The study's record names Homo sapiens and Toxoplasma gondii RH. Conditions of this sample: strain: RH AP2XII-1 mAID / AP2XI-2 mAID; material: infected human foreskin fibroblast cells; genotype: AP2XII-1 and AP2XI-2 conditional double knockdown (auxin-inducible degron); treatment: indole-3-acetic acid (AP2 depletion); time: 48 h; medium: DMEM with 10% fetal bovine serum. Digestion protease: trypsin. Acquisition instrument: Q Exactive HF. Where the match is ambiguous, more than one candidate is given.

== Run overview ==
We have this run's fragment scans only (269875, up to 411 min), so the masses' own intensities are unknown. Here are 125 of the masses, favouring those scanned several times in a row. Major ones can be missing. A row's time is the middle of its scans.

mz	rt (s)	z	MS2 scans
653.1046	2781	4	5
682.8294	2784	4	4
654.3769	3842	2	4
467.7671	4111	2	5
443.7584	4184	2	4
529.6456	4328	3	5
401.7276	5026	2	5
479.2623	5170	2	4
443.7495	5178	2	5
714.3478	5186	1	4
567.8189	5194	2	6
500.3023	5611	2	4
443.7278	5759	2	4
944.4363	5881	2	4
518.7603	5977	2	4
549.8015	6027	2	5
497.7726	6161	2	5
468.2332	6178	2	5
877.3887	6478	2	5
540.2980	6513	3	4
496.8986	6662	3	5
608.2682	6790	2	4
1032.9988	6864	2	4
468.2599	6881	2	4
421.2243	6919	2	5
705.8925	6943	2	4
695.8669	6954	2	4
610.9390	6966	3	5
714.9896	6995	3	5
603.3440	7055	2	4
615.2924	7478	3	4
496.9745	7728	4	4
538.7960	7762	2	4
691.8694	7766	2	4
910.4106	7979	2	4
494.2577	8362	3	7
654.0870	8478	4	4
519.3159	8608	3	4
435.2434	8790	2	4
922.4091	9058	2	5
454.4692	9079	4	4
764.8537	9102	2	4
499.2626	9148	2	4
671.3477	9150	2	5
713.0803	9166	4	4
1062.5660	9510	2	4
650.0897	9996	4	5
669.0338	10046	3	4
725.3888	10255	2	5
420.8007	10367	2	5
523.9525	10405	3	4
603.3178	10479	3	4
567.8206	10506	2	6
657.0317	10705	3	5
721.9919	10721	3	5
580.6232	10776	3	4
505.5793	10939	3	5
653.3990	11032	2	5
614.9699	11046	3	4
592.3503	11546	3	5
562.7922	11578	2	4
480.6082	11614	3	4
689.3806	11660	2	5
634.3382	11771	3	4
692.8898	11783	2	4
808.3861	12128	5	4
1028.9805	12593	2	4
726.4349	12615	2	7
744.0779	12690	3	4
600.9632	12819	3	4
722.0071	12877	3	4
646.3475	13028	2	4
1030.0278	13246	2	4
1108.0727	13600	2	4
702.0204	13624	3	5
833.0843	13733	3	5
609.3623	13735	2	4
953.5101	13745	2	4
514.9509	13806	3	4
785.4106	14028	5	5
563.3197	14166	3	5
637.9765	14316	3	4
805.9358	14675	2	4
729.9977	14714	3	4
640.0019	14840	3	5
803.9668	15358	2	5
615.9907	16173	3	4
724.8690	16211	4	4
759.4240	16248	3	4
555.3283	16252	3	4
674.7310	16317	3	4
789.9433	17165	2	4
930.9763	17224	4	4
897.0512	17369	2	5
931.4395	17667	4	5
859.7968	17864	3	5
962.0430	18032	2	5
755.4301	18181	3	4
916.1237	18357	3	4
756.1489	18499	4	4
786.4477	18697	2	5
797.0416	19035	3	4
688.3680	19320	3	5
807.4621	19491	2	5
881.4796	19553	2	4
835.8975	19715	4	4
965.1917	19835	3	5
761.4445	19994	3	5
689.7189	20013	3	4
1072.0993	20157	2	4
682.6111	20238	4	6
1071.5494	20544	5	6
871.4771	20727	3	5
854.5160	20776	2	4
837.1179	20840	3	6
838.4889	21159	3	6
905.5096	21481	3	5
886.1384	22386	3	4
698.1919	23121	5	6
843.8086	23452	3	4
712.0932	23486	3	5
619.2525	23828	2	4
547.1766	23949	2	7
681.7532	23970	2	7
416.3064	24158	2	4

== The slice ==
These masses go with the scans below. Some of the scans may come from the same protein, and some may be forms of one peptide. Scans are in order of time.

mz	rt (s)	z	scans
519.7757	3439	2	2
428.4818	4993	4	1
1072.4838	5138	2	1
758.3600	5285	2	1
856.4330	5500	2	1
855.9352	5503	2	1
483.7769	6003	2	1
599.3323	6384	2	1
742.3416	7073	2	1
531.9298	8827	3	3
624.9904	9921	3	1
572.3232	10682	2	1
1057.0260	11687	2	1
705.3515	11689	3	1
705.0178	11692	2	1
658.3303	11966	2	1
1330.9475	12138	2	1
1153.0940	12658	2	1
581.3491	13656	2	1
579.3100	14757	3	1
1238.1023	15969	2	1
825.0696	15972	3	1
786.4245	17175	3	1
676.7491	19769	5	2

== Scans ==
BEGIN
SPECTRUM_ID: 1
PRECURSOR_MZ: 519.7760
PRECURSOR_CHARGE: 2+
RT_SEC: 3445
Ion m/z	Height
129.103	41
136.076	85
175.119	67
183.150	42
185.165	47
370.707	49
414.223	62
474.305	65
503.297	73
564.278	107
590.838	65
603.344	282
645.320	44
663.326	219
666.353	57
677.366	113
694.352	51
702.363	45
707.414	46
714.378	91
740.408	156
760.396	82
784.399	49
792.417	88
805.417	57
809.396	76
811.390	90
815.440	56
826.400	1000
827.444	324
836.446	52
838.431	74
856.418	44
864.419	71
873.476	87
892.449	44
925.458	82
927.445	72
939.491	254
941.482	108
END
Sequence: LVC(cam)QYLSR (confidence 80%) / VLYC(cam)NLTR (confidence 10%)
More than one peptide fits the precursor and some of the fragments.
Explained peaks, assuming the first: [(136.076, "immonium Y"), (175.119, "y1"), (185.165, "a2"), (666.353, "y5"), (826.400, "y6"), (864.419, "b7"), (925.458, "y7")]

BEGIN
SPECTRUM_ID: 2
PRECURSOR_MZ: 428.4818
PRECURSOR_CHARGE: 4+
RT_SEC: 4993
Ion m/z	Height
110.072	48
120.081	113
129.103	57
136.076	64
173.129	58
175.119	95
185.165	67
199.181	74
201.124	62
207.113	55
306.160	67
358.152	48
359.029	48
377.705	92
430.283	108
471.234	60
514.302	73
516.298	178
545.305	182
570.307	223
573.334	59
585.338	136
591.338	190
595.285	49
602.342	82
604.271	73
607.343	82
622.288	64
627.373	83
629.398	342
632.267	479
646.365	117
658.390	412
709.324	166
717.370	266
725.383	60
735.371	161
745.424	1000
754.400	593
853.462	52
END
Sequence: KLDC(cam)DILVYGHLHK (confidence 90%)
Explained peaks: [(110.072, "immonium H"), (129.103, "y1-H2O"), (136.076, "immonium Y"), (358.152, "int(YGH)"), (377.705, "y6 2+"), (471.234, "int(YGHL)"), (591.338, "y5"), (632.267, "b5"), (735.371, "y12 2+"), (754.400, "y6"), (853.462, "y7")]

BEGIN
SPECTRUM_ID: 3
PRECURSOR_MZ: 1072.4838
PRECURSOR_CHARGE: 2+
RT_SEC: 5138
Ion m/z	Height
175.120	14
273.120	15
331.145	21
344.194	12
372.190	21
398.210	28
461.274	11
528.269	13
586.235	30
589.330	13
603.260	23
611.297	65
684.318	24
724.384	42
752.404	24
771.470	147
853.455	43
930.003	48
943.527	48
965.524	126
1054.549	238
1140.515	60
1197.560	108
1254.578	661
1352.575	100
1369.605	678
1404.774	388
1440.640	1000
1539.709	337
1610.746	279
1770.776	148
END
Sequence: unknown

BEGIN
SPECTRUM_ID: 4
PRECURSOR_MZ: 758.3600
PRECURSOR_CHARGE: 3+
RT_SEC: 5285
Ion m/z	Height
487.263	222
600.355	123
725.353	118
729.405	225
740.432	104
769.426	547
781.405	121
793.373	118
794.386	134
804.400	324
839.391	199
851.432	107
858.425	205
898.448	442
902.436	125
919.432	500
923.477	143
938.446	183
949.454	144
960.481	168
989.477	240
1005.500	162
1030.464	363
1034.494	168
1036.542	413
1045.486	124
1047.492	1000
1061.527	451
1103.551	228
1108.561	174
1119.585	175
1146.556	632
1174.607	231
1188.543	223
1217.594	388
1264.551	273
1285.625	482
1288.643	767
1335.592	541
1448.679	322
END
Sequence: no reliable match

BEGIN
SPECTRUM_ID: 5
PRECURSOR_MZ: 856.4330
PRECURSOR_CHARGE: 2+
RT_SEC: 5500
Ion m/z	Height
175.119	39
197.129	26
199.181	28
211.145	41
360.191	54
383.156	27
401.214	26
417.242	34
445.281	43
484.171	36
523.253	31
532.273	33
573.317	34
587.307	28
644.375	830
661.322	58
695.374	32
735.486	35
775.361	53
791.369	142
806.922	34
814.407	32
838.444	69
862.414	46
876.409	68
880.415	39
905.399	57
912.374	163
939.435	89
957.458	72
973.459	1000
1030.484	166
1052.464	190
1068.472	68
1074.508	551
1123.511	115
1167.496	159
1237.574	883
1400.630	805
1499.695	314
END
Sequence: LPVYYTPSQEDELR at M+2 (confidence 99%)
Explained peaks: [(175.119, "y1"), (197.129, "int(PV)"), (211.145, "b2"), (360.191, "int(PVY)"), (417.242, "y3"), (523.253, "int(PVYY)"), (532.273, "y4"), (661.322, "y5"), (876.409, "y7"), (973.459, "y8"), (1074.508, "y9"), (1237.574, "y10"), (1400.630, "y11"), (1499.695, "y12")]

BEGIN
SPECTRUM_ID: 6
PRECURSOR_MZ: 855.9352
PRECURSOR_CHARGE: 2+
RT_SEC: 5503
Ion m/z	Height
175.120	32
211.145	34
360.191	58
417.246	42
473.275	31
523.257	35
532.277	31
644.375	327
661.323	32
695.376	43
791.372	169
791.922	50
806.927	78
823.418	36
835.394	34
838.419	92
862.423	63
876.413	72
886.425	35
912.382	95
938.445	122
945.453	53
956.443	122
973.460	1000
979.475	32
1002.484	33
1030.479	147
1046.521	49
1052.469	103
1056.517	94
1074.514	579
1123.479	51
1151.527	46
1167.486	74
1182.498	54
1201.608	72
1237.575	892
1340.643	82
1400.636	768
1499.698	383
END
Sequence: LPVYYTPSQEDELR at M+1 (confidence 90%)
Explained peaks: [(175.120, "y1"), (211.145, "b2"), (360.191, "int(PVY)"), (417.246, "y3"), (473.275, "b4"), (523.257, "int(PVYY)"), (532.277, "y4"), (661.323, "y5"), (876.413, "y7"), (956.443, "y8-NH3"), (973.460, "y8"), (1074.514, "y9"), (1237.575, "y10"), (1400.636, "y11"), (1499.698, "y12")]

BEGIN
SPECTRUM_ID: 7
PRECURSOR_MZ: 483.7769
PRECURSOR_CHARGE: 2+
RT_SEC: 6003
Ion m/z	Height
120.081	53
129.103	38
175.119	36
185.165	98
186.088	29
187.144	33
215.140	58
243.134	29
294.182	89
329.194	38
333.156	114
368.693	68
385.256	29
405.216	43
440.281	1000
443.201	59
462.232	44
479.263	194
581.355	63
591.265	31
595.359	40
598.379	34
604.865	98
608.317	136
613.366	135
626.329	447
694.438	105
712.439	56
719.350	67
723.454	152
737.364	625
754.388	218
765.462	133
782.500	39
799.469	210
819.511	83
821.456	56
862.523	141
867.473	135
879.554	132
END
Sequence: VLQFGQFK (confidence 99%)
Explained peaks: [(120.081, "immonium F"), (129.103, "y1-H2O"), (185.165, "a2"), (294.182, "y2"), (333.156, "int(QFG)"), (405.216, "y3-NH3"), (462.232, "y4-NH3"), (479.263, "y4"), (626.329, "y5"), (737.364, "y6-NH3"), (754.388, "y6"), (867.473, "y7")]

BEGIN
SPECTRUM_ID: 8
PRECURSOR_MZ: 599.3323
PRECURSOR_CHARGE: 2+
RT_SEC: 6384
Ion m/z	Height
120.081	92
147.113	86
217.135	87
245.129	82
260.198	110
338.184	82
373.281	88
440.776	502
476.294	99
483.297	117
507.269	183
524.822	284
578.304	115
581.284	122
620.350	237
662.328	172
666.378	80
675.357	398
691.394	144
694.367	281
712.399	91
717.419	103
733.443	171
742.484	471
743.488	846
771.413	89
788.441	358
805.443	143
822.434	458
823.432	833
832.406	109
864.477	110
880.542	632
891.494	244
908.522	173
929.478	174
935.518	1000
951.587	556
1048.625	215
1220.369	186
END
Sequence: VYAFVQETLK (confidence 98%)
Explained peaks: [(120.081, "immonium F"), (147.113, "y1"), (245.129, "b2-H2O"), (260.198, "y2"), (717.419, "y6"), (864.477, "y7"), (935.518, "y8")]
Probably co-isolated: FPAHGALQLLK, charge 2, m/z 597.85; its peaks: y3 373.281, b6 581.284, b7 694.367, y7 742.484

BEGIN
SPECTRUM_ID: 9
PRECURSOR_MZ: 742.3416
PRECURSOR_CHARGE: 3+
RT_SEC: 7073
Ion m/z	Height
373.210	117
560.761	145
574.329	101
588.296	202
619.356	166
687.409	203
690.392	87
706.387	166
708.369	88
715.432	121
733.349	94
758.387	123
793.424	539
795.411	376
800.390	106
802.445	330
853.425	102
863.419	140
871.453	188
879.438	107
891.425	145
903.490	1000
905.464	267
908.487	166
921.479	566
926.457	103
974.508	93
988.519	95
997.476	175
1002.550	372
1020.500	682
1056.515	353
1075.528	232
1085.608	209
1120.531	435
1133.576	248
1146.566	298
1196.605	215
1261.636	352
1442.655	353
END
Sequence: none found

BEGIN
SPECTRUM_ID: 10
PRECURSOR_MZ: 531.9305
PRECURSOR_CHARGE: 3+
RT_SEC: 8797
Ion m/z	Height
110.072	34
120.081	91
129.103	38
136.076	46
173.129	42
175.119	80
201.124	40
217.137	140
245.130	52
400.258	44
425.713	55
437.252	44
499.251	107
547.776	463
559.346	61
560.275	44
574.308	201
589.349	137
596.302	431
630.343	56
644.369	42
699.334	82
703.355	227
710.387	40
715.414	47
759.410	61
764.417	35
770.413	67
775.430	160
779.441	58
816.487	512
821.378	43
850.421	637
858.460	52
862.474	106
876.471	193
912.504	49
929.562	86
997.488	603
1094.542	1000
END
Sequence: ESSVPPFFEHYVR (confidence 99%)
Explained peaks: [(110.072, "immonium H"), (120.081, "immonium F"), (136.076, "immonium Y"), (175.119, "y1"), (245.130, "int(PF)"), (425.713, "y6 2+"), (437.252, "y3"), (499.251, "y7 2+"), (547.776, "y8 2+"), (574.308, "y4"), (596.302, "y9 2+"), (703.355, "y5"), (850.421, "y6"), (997.488, "y7"), (1094.542, "y8")]

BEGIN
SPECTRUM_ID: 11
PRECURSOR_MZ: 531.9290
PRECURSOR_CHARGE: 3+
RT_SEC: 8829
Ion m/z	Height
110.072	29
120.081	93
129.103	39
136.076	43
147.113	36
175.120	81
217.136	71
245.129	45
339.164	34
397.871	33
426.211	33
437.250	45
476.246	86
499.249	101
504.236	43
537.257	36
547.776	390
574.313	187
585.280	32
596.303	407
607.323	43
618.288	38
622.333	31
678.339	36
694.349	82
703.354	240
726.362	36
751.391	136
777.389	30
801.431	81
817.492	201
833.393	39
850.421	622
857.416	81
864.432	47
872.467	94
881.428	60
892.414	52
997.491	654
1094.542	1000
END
Same precursor as scan 10. Recurring here: that scan's y4, y5, y6, y7, y7 2+, y8, y8 2+ and y9 2+.
Sequence: ESSVPPFFEHYVR (confidence 99%)
Explained peaks: [(110.072, "immonium H"), (120.081, "immonium F"), (136.076, "immonium Y"), (175.120, "y1"), (217.136, "int(PF-CO)"), (245.129, "int(PF)"), (437.250, "y3"), (499.249, "y7 2+"), (547.776, "y8 2+"), (574.313, "y4"), (596.303, "y9 2+"), (703.354, "y5"), (833.393, "y6-NH3"), (850.421, "y6"), (997.491, "y7"), (1094.542, "y8")]

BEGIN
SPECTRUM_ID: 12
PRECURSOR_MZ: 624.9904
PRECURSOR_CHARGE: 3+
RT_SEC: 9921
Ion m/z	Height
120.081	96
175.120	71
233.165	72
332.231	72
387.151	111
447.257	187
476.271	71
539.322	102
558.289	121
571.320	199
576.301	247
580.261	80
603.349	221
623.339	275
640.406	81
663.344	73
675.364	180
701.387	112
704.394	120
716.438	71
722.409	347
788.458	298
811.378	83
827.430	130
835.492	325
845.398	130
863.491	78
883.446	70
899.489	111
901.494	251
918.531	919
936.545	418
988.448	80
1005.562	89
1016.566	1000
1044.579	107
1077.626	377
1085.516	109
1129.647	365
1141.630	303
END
Sequence: no confident match

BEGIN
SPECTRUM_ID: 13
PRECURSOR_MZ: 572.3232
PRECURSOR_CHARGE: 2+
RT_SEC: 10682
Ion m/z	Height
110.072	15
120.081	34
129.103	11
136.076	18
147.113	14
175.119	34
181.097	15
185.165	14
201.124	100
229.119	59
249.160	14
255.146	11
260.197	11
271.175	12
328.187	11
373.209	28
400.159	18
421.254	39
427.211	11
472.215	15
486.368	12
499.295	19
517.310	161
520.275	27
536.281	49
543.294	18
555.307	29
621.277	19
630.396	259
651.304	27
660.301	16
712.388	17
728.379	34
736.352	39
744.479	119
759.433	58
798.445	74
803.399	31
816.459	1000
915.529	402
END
Sequence: DLVGELGTALR (confidence 99%)
Explained peaks: [(175.119, "y1"), (201.124, "a2"), (229.119, "b2"), (271.175, "y2-NH3"), (328.187, "b3"), (499.295, "y5-H2O"), (517.310, "y5"), (630.396, "y6"), (759.433, "y7"), (798.445, "y8-H2O"), (816.459, "y8"), (915.529, "y9")]

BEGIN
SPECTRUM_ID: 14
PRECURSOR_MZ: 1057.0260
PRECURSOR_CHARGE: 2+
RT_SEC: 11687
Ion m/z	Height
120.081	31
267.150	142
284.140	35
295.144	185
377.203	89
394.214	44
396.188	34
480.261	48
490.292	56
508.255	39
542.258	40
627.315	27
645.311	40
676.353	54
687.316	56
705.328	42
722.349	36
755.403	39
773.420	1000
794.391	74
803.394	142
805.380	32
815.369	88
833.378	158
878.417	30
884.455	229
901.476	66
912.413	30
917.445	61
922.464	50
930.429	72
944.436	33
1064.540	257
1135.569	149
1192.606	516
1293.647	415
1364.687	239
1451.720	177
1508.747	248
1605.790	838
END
Sequence: FFVNPGSATGAYQPWLTEK (confidence 99%)
Explained peaks: [(120.081, "immonium F"), (267.150, "a2"), (284.140, "int(PW)"), (295.144, "b2"), (377.203, "y3"), (394.214, "b3"), (480.261, "a4"), (490.292, "y4"), (508.255, "b4"), (627.315, "int(PWLTE)"), (645.311, "b6-NH3"), (755.403, "y6-H2O"), (773.420, "y6"), (794.391, "y15-H2O 2+"), (803.394, "y15 2+"), (884.455, "y7-NH3"), (901.476, "y7"), (1064.540, "y8"), (1135.569, "y9"), (1192.606, "y10"), (1293.647, "y11"), (1364.687, "y12"), (1451.720, "y13"), (1508.747, "y14"), (1605.790, "y15")]

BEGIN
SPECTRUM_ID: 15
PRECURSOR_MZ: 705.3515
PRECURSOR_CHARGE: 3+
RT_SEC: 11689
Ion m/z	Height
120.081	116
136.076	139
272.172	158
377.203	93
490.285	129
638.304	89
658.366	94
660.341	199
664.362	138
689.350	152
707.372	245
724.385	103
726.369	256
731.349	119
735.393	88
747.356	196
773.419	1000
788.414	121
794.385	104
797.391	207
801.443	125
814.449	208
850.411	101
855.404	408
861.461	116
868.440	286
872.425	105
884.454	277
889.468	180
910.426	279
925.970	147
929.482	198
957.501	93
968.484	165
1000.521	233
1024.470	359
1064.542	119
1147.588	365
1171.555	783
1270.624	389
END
Sequence: FFVNPGSATGAYQPWLTEK at M+1 (confidence 85%) / anything else (confidence 15%)
Explained peaks: [(120.081, "immonium F"), (136.076, "immonium Y"), (377.203, "y3"), (490.285, "y4"), (726.369, "y13 2+"), (731.349, "b7-H2O"), (773.419, "y6"), (884.454, "y7-NH3"), (1064.542, "y8")]

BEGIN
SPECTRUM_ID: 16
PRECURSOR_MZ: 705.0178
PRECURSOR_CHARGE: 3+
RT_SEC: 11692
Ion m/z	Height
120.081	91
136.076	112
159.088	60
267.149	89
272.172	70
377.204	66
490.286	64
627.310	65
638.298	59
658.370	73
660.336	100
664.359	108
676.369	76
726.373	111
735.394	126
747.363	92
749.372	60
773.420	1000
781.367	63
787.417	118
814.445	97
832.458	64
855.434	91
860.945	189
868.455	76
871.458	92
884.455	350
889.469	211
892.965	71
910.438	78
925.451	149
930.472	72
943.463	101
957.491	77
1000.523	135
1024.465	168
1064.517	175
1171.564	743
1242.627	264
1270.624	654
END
Same neutral mass as scan 14, at another charge and at about the same time. Recurring here: scan 14's y3, y4 and y6.
Sequence: FFVNPGSATGAYQPWLTEK (confidence 90%)
Explained peaks: [(120.081, "immonium F"), (136.076, "immonium Y"), (267.149, "a2"), (377.204, "y3"), (490.286, "y4"), (676.369, "y5"), (726.373, "y13 2+"), (749.372, "b7"), (773.420, "y6"), (884.455, "y7-NH3")]

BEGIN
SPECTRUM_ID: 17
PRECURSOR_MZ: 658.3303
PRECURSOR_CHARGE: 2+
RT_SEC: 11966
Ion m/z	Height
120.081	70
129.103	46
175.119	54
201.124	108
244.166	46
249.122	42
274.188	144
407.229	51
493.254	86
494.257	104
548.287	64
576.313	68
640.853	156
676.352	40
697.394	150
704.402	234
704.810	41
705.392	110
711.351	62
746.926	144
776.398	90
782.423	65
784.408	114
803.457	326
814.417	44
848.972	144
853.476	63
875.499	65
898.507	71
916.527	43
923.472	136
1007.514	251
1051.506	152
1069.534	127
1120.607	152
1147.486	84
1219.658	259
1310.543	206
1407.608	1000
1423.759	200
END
Sequence: no peptide assigned

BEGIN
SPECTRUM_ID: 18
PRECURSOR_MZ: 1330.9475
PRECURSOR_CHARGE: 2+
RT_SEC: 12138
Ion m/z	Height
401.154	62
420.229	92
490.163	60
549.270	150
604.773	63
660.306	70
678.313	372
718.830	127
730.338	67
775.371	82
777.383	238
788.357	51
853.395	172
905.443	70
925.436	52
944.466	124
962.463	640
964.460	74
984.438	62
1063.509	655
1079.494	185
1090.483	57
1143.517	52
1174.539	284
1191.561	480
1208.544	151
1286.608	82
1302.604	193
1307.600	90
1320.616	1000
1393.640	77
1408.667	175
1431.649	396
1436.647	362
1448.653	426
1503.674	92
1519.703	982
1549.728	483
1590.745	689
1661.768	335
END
Sequence: no peptide assigned

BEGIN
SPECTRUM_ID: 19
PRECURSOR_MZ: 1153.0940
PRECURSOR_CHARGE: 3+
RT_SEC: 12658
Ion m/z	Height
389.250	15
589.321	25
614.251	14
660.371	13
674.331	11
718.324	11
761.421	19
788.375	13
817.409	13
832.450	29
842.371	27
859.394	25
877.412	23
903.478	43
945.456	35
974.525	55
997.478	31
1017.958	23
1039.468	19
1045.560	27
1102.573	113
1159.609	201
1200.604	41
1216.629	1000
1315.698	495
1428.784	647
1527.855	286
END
Sequence: no peptide assigned
Some peaks fit a peptide that may have been co-isolated: GQNTETFVLVGGGAAAATAAETLR, charge 2, m/z 1153.09; its peaks: y3 389.250, y6 660.371, y8 832.450, y10 974.525, y11 1045.560, y13 1159.609, y14 1216.629, y15 1315.698, y16 1428.784, y17 1527.855

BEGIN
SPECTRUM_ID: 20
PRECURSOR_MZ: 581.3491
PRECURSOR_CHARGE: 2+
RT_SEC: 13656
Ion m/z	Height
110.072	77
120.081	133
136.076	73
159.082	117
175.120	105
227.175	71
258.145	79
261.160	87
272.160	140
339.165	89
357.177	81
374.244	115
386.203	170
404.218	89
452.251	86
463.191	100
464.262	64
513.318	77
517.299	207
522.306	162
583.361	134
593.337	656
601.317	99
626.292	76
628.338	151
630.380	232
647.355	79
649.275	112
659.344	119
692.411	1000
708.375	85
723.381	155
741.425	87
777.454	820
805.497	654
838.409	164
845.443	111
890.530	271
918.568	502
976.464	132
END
Sequence: SALLFLLEQK (confidence 99%)
Explained peaks: [(120.081, "immonium F"), (258.145, "y2-NH3"), (272.160, "b3"), (374.244, "int(LLF)"), (386.203, "y3-H2O"), (404.218, "y3"), (517.299, "y4"), (630.380, "y5"), (777.454, "y6"), (890.530, "y7")]

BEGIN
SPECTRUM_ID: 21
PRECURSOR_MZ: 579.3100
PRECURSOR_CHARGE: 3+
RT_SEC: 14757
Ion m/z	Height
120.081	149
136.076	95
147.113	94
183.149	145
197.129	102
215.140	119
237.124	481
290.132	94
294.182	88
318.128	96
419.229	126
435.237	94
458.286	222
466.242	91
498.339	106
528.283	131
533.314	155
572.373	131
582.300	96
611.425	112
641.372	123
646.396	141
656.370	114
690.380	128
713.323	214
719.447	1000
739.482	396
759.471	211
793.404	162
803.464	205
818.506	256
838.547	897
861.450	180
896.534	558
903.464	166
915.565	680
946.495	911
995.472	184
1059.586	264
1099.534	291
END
Sequence: TYFGEELHIIC(cam)ILK (confidence 90%)
Explained peaks: [(120.081, "immonium F"), (136.076, "immonium Y"), (147.113, "y1"), (237.124, "a2"), (533.314, "y4"), (646.396, "y5"), (759.471, "y6"), (896.534, "y7")]

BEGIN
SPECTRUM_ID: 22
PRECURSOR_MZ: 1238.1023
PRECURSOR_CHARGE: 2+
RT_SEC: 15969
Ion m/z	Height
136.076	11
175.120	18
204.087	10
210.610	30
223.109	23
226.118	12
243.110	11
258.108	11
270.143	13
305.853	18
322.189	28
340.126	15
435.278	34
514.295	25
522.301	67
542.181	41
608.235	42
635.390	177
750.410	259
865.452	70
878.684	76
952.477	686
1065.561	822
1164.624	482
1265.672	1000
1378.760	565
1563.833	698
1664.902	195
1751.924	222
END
Sequence: SYQNDNSTGQLTVLSDDLSIFR at M+2 (confidence 98%)
Explained peaks: [(136.076, "immonium Y"), (175.120, "y1"), (223.109, "a2"), (243.110, "int(QN)"), (322.189, "y2"), (435.278, "y3"), (522.301, "y4"), (608.235, "b5"), (635.390, "y5"), (750.410, "y6"), (865.452, "y7"), (952.477, "y8"), (1065.561, "y9"), (1164.624, "y10"), (1265.672, "y11"), (1378.760, "y12"), (1563.833, "y14"), (1664.902, "y15"), (1751.924, "y16")]

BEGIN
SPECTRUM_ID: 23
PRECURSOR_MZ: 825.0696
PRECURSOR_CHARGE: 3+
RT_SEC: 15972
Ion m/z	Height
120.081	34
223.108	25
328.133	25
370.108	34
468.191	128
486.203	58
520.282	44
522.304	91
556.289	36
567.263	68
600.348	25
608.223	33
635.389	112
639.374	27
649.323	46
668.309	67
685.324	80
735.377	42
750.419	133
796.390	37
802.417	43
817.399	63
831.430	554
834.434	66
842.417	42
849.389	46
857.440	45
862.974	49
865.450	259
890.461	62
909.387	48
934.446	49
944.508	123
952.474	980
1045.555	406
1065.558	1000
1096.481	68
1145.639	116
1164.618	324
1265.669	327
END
Sequence: SYQNDNSTGQLTVLSDDLSIFR (confidence 90%)
Explained peaks: [(120.081, "immonium F"), (223.108, "a2"), (522.304, "y4"), (608.223, "b5"), (635.389, "y5"), (750.419, "y6"), (865.450, "y7"), (934.446, "y8-H2O"), (952.474, "y8"), (1065.558, "y9"), (1164.618, "y10"), (1265.669, "y11")]
Probably co-isolated: C(cam)AIGTVTLPVDLMEK, charge 2, m/z 823.93; its peaks: y4 520.282, y7 831.430, y8 944.508, y9 1045.555

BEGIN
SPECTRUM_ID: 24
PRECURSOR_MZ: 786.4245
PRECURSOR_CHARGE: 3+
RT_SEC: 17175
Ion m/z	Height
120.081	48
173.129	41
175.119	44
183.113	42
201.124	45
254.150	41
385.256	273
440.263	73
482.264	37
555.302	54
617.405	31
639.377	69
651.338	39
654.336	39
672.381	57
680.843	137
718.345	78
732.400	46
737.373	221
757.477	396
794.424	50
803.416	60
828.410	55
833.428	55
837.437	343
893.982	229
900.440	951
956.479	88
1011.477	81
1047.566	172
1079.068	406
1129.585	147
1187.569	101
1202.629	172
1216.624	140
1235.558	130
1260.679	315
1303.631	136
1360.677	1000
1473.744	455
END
Sequence: VTAADLLSLLGSSTKPSSEDPLR (confidence 99%)
Explained peaks: [(173.129, "a2"), (175.119, "y1"), (183.113, "b2-H2O"), (201.124, "b2"), (254.150, "b3-H2O"), (385.256, "y3"), (482.264, "y4-H2O"), (680.843, "y13 2+"), (737.373, "y14 2+"), (837.437, "y16 2+"), (893.982, "y17 2+"), (900.440, "y8"), (1079.068, "y21 2+"), (1129.585, "y10"), (1216.624, "y11"), (1303.631, "y12"), (1360.677, "y13"), (1473.744, "y14")]

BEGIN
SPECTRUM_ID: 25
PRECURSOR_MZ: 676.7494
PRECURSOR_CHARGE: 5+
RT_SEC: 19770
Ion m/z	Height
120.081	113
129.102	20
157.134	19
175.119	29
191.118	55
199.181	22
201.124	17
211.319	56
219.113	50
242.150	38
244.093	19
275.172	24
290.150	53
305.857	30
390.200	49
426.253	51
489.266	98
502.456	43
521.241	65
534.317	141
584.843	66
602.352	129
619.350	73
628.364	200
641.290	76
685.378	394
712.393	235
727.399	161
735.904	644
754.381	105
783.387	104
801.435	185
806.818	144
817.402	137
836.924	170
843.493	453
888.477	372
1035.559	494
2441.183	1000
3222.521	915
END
Sequence: no peptide assigned

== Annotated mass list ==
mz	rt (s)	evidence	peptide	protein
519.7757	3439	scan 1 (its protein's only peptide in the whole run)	LVC(cam)QYLSR (uncertain)	Adaptin binding protein (B6K9Z6), if the peptide is right (rests on one peptide)
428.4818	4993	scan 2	KLDC(cam)DILVYGHLHK	Vacuolar protein sorting-associated protein 29 (B9PXB8)
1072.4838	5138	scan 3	unknown	-
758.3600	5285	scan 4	unknown	-
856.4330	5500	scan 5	LPVYYTPSQEDELR at M+2	Putative transmembrane protein (B9QMJ4)
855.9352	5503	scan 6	LPVYYTPSQEDELR at M+1	Putative transmembrane protein (B9QMJ4)
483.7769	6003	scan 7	VLQFGQFK	Vacuolar protein sorting-associated protein 29 (B9PXB8)
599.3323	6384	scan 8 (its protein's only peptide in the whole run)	VYAFVQETLK	Putative transmembrane protein (B9QPY3) (rests on one peptide)
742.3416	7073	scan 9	unknown	-
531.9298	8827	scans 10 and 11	ESSVPPFFEHYVR	HPRT
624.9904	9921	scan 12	unknown	-
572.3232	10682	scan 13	DLVGELGTALR	FUCA1
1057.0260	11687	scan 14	FFVNPGSATGAYQPWLTEK	Vacuolar protein sorting-associated protein 29 (B9PXB8)
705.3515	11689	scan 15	FFVNPGSATGAYQPWLTEK at M+1	Vacuolar protein sorting-associated protein 29 (B9PXB8)
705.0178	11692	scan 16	FFVNPGSATGAYQPWLTEK	Vacuolar protein sorting-associated protein 29 (B9PXB8)
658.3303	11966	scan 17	unknown	-
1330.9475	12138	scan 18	unknown	-
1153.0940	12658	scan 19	unknown	-
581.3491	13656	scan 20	SALLFLLEQK	COG complex component COG2 C-terminal domain-containing protein (A0A125YM40)
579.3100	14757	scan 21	TYFGEELHIIC(cam)ILK	HPRT
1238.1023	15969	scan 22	SYQNDNSTGQLTVLSDDLSIFR at M+2	HPRT
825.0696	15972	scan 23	SYQNDNSTGQLTVLSDDLSIFR	HPRT
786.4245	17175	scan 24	VTAADLLSLLGSSTKPSSEDPLR	COG complex component COG2 C-terminal domain-containing protein (A0A125YM40)
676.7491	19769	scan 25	unknown	-

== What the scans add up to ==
- Scans 2, 7, 14, 15 and 16: 3 peptides of Vacuolar protein sorting-associated protein 29 (BN1205_056190, B9PXB8, Toxoplasma gondii). These scans cover residues 83-90, 114-127 and 137-155 of its 203 residues.
- Scans 10, 11, 21, 22 and 23: 3 peptides of Hypoxanthine-guanine-xanthine phosphoribosyltransferase (HPRT, Q26997, Toxoplasma gondii). These scans cover residues 66-79, 102-114 and 117-138 of its 230 residues.
- Scans 20 and 24: 2 peptides of COG complex component COG2 C-terminal domain-containing protein (TGVEG_273580, A0A125YM40, Toxoplasma gondii). These scans cover residues 153-162 and 184-206 of its 1423 residues.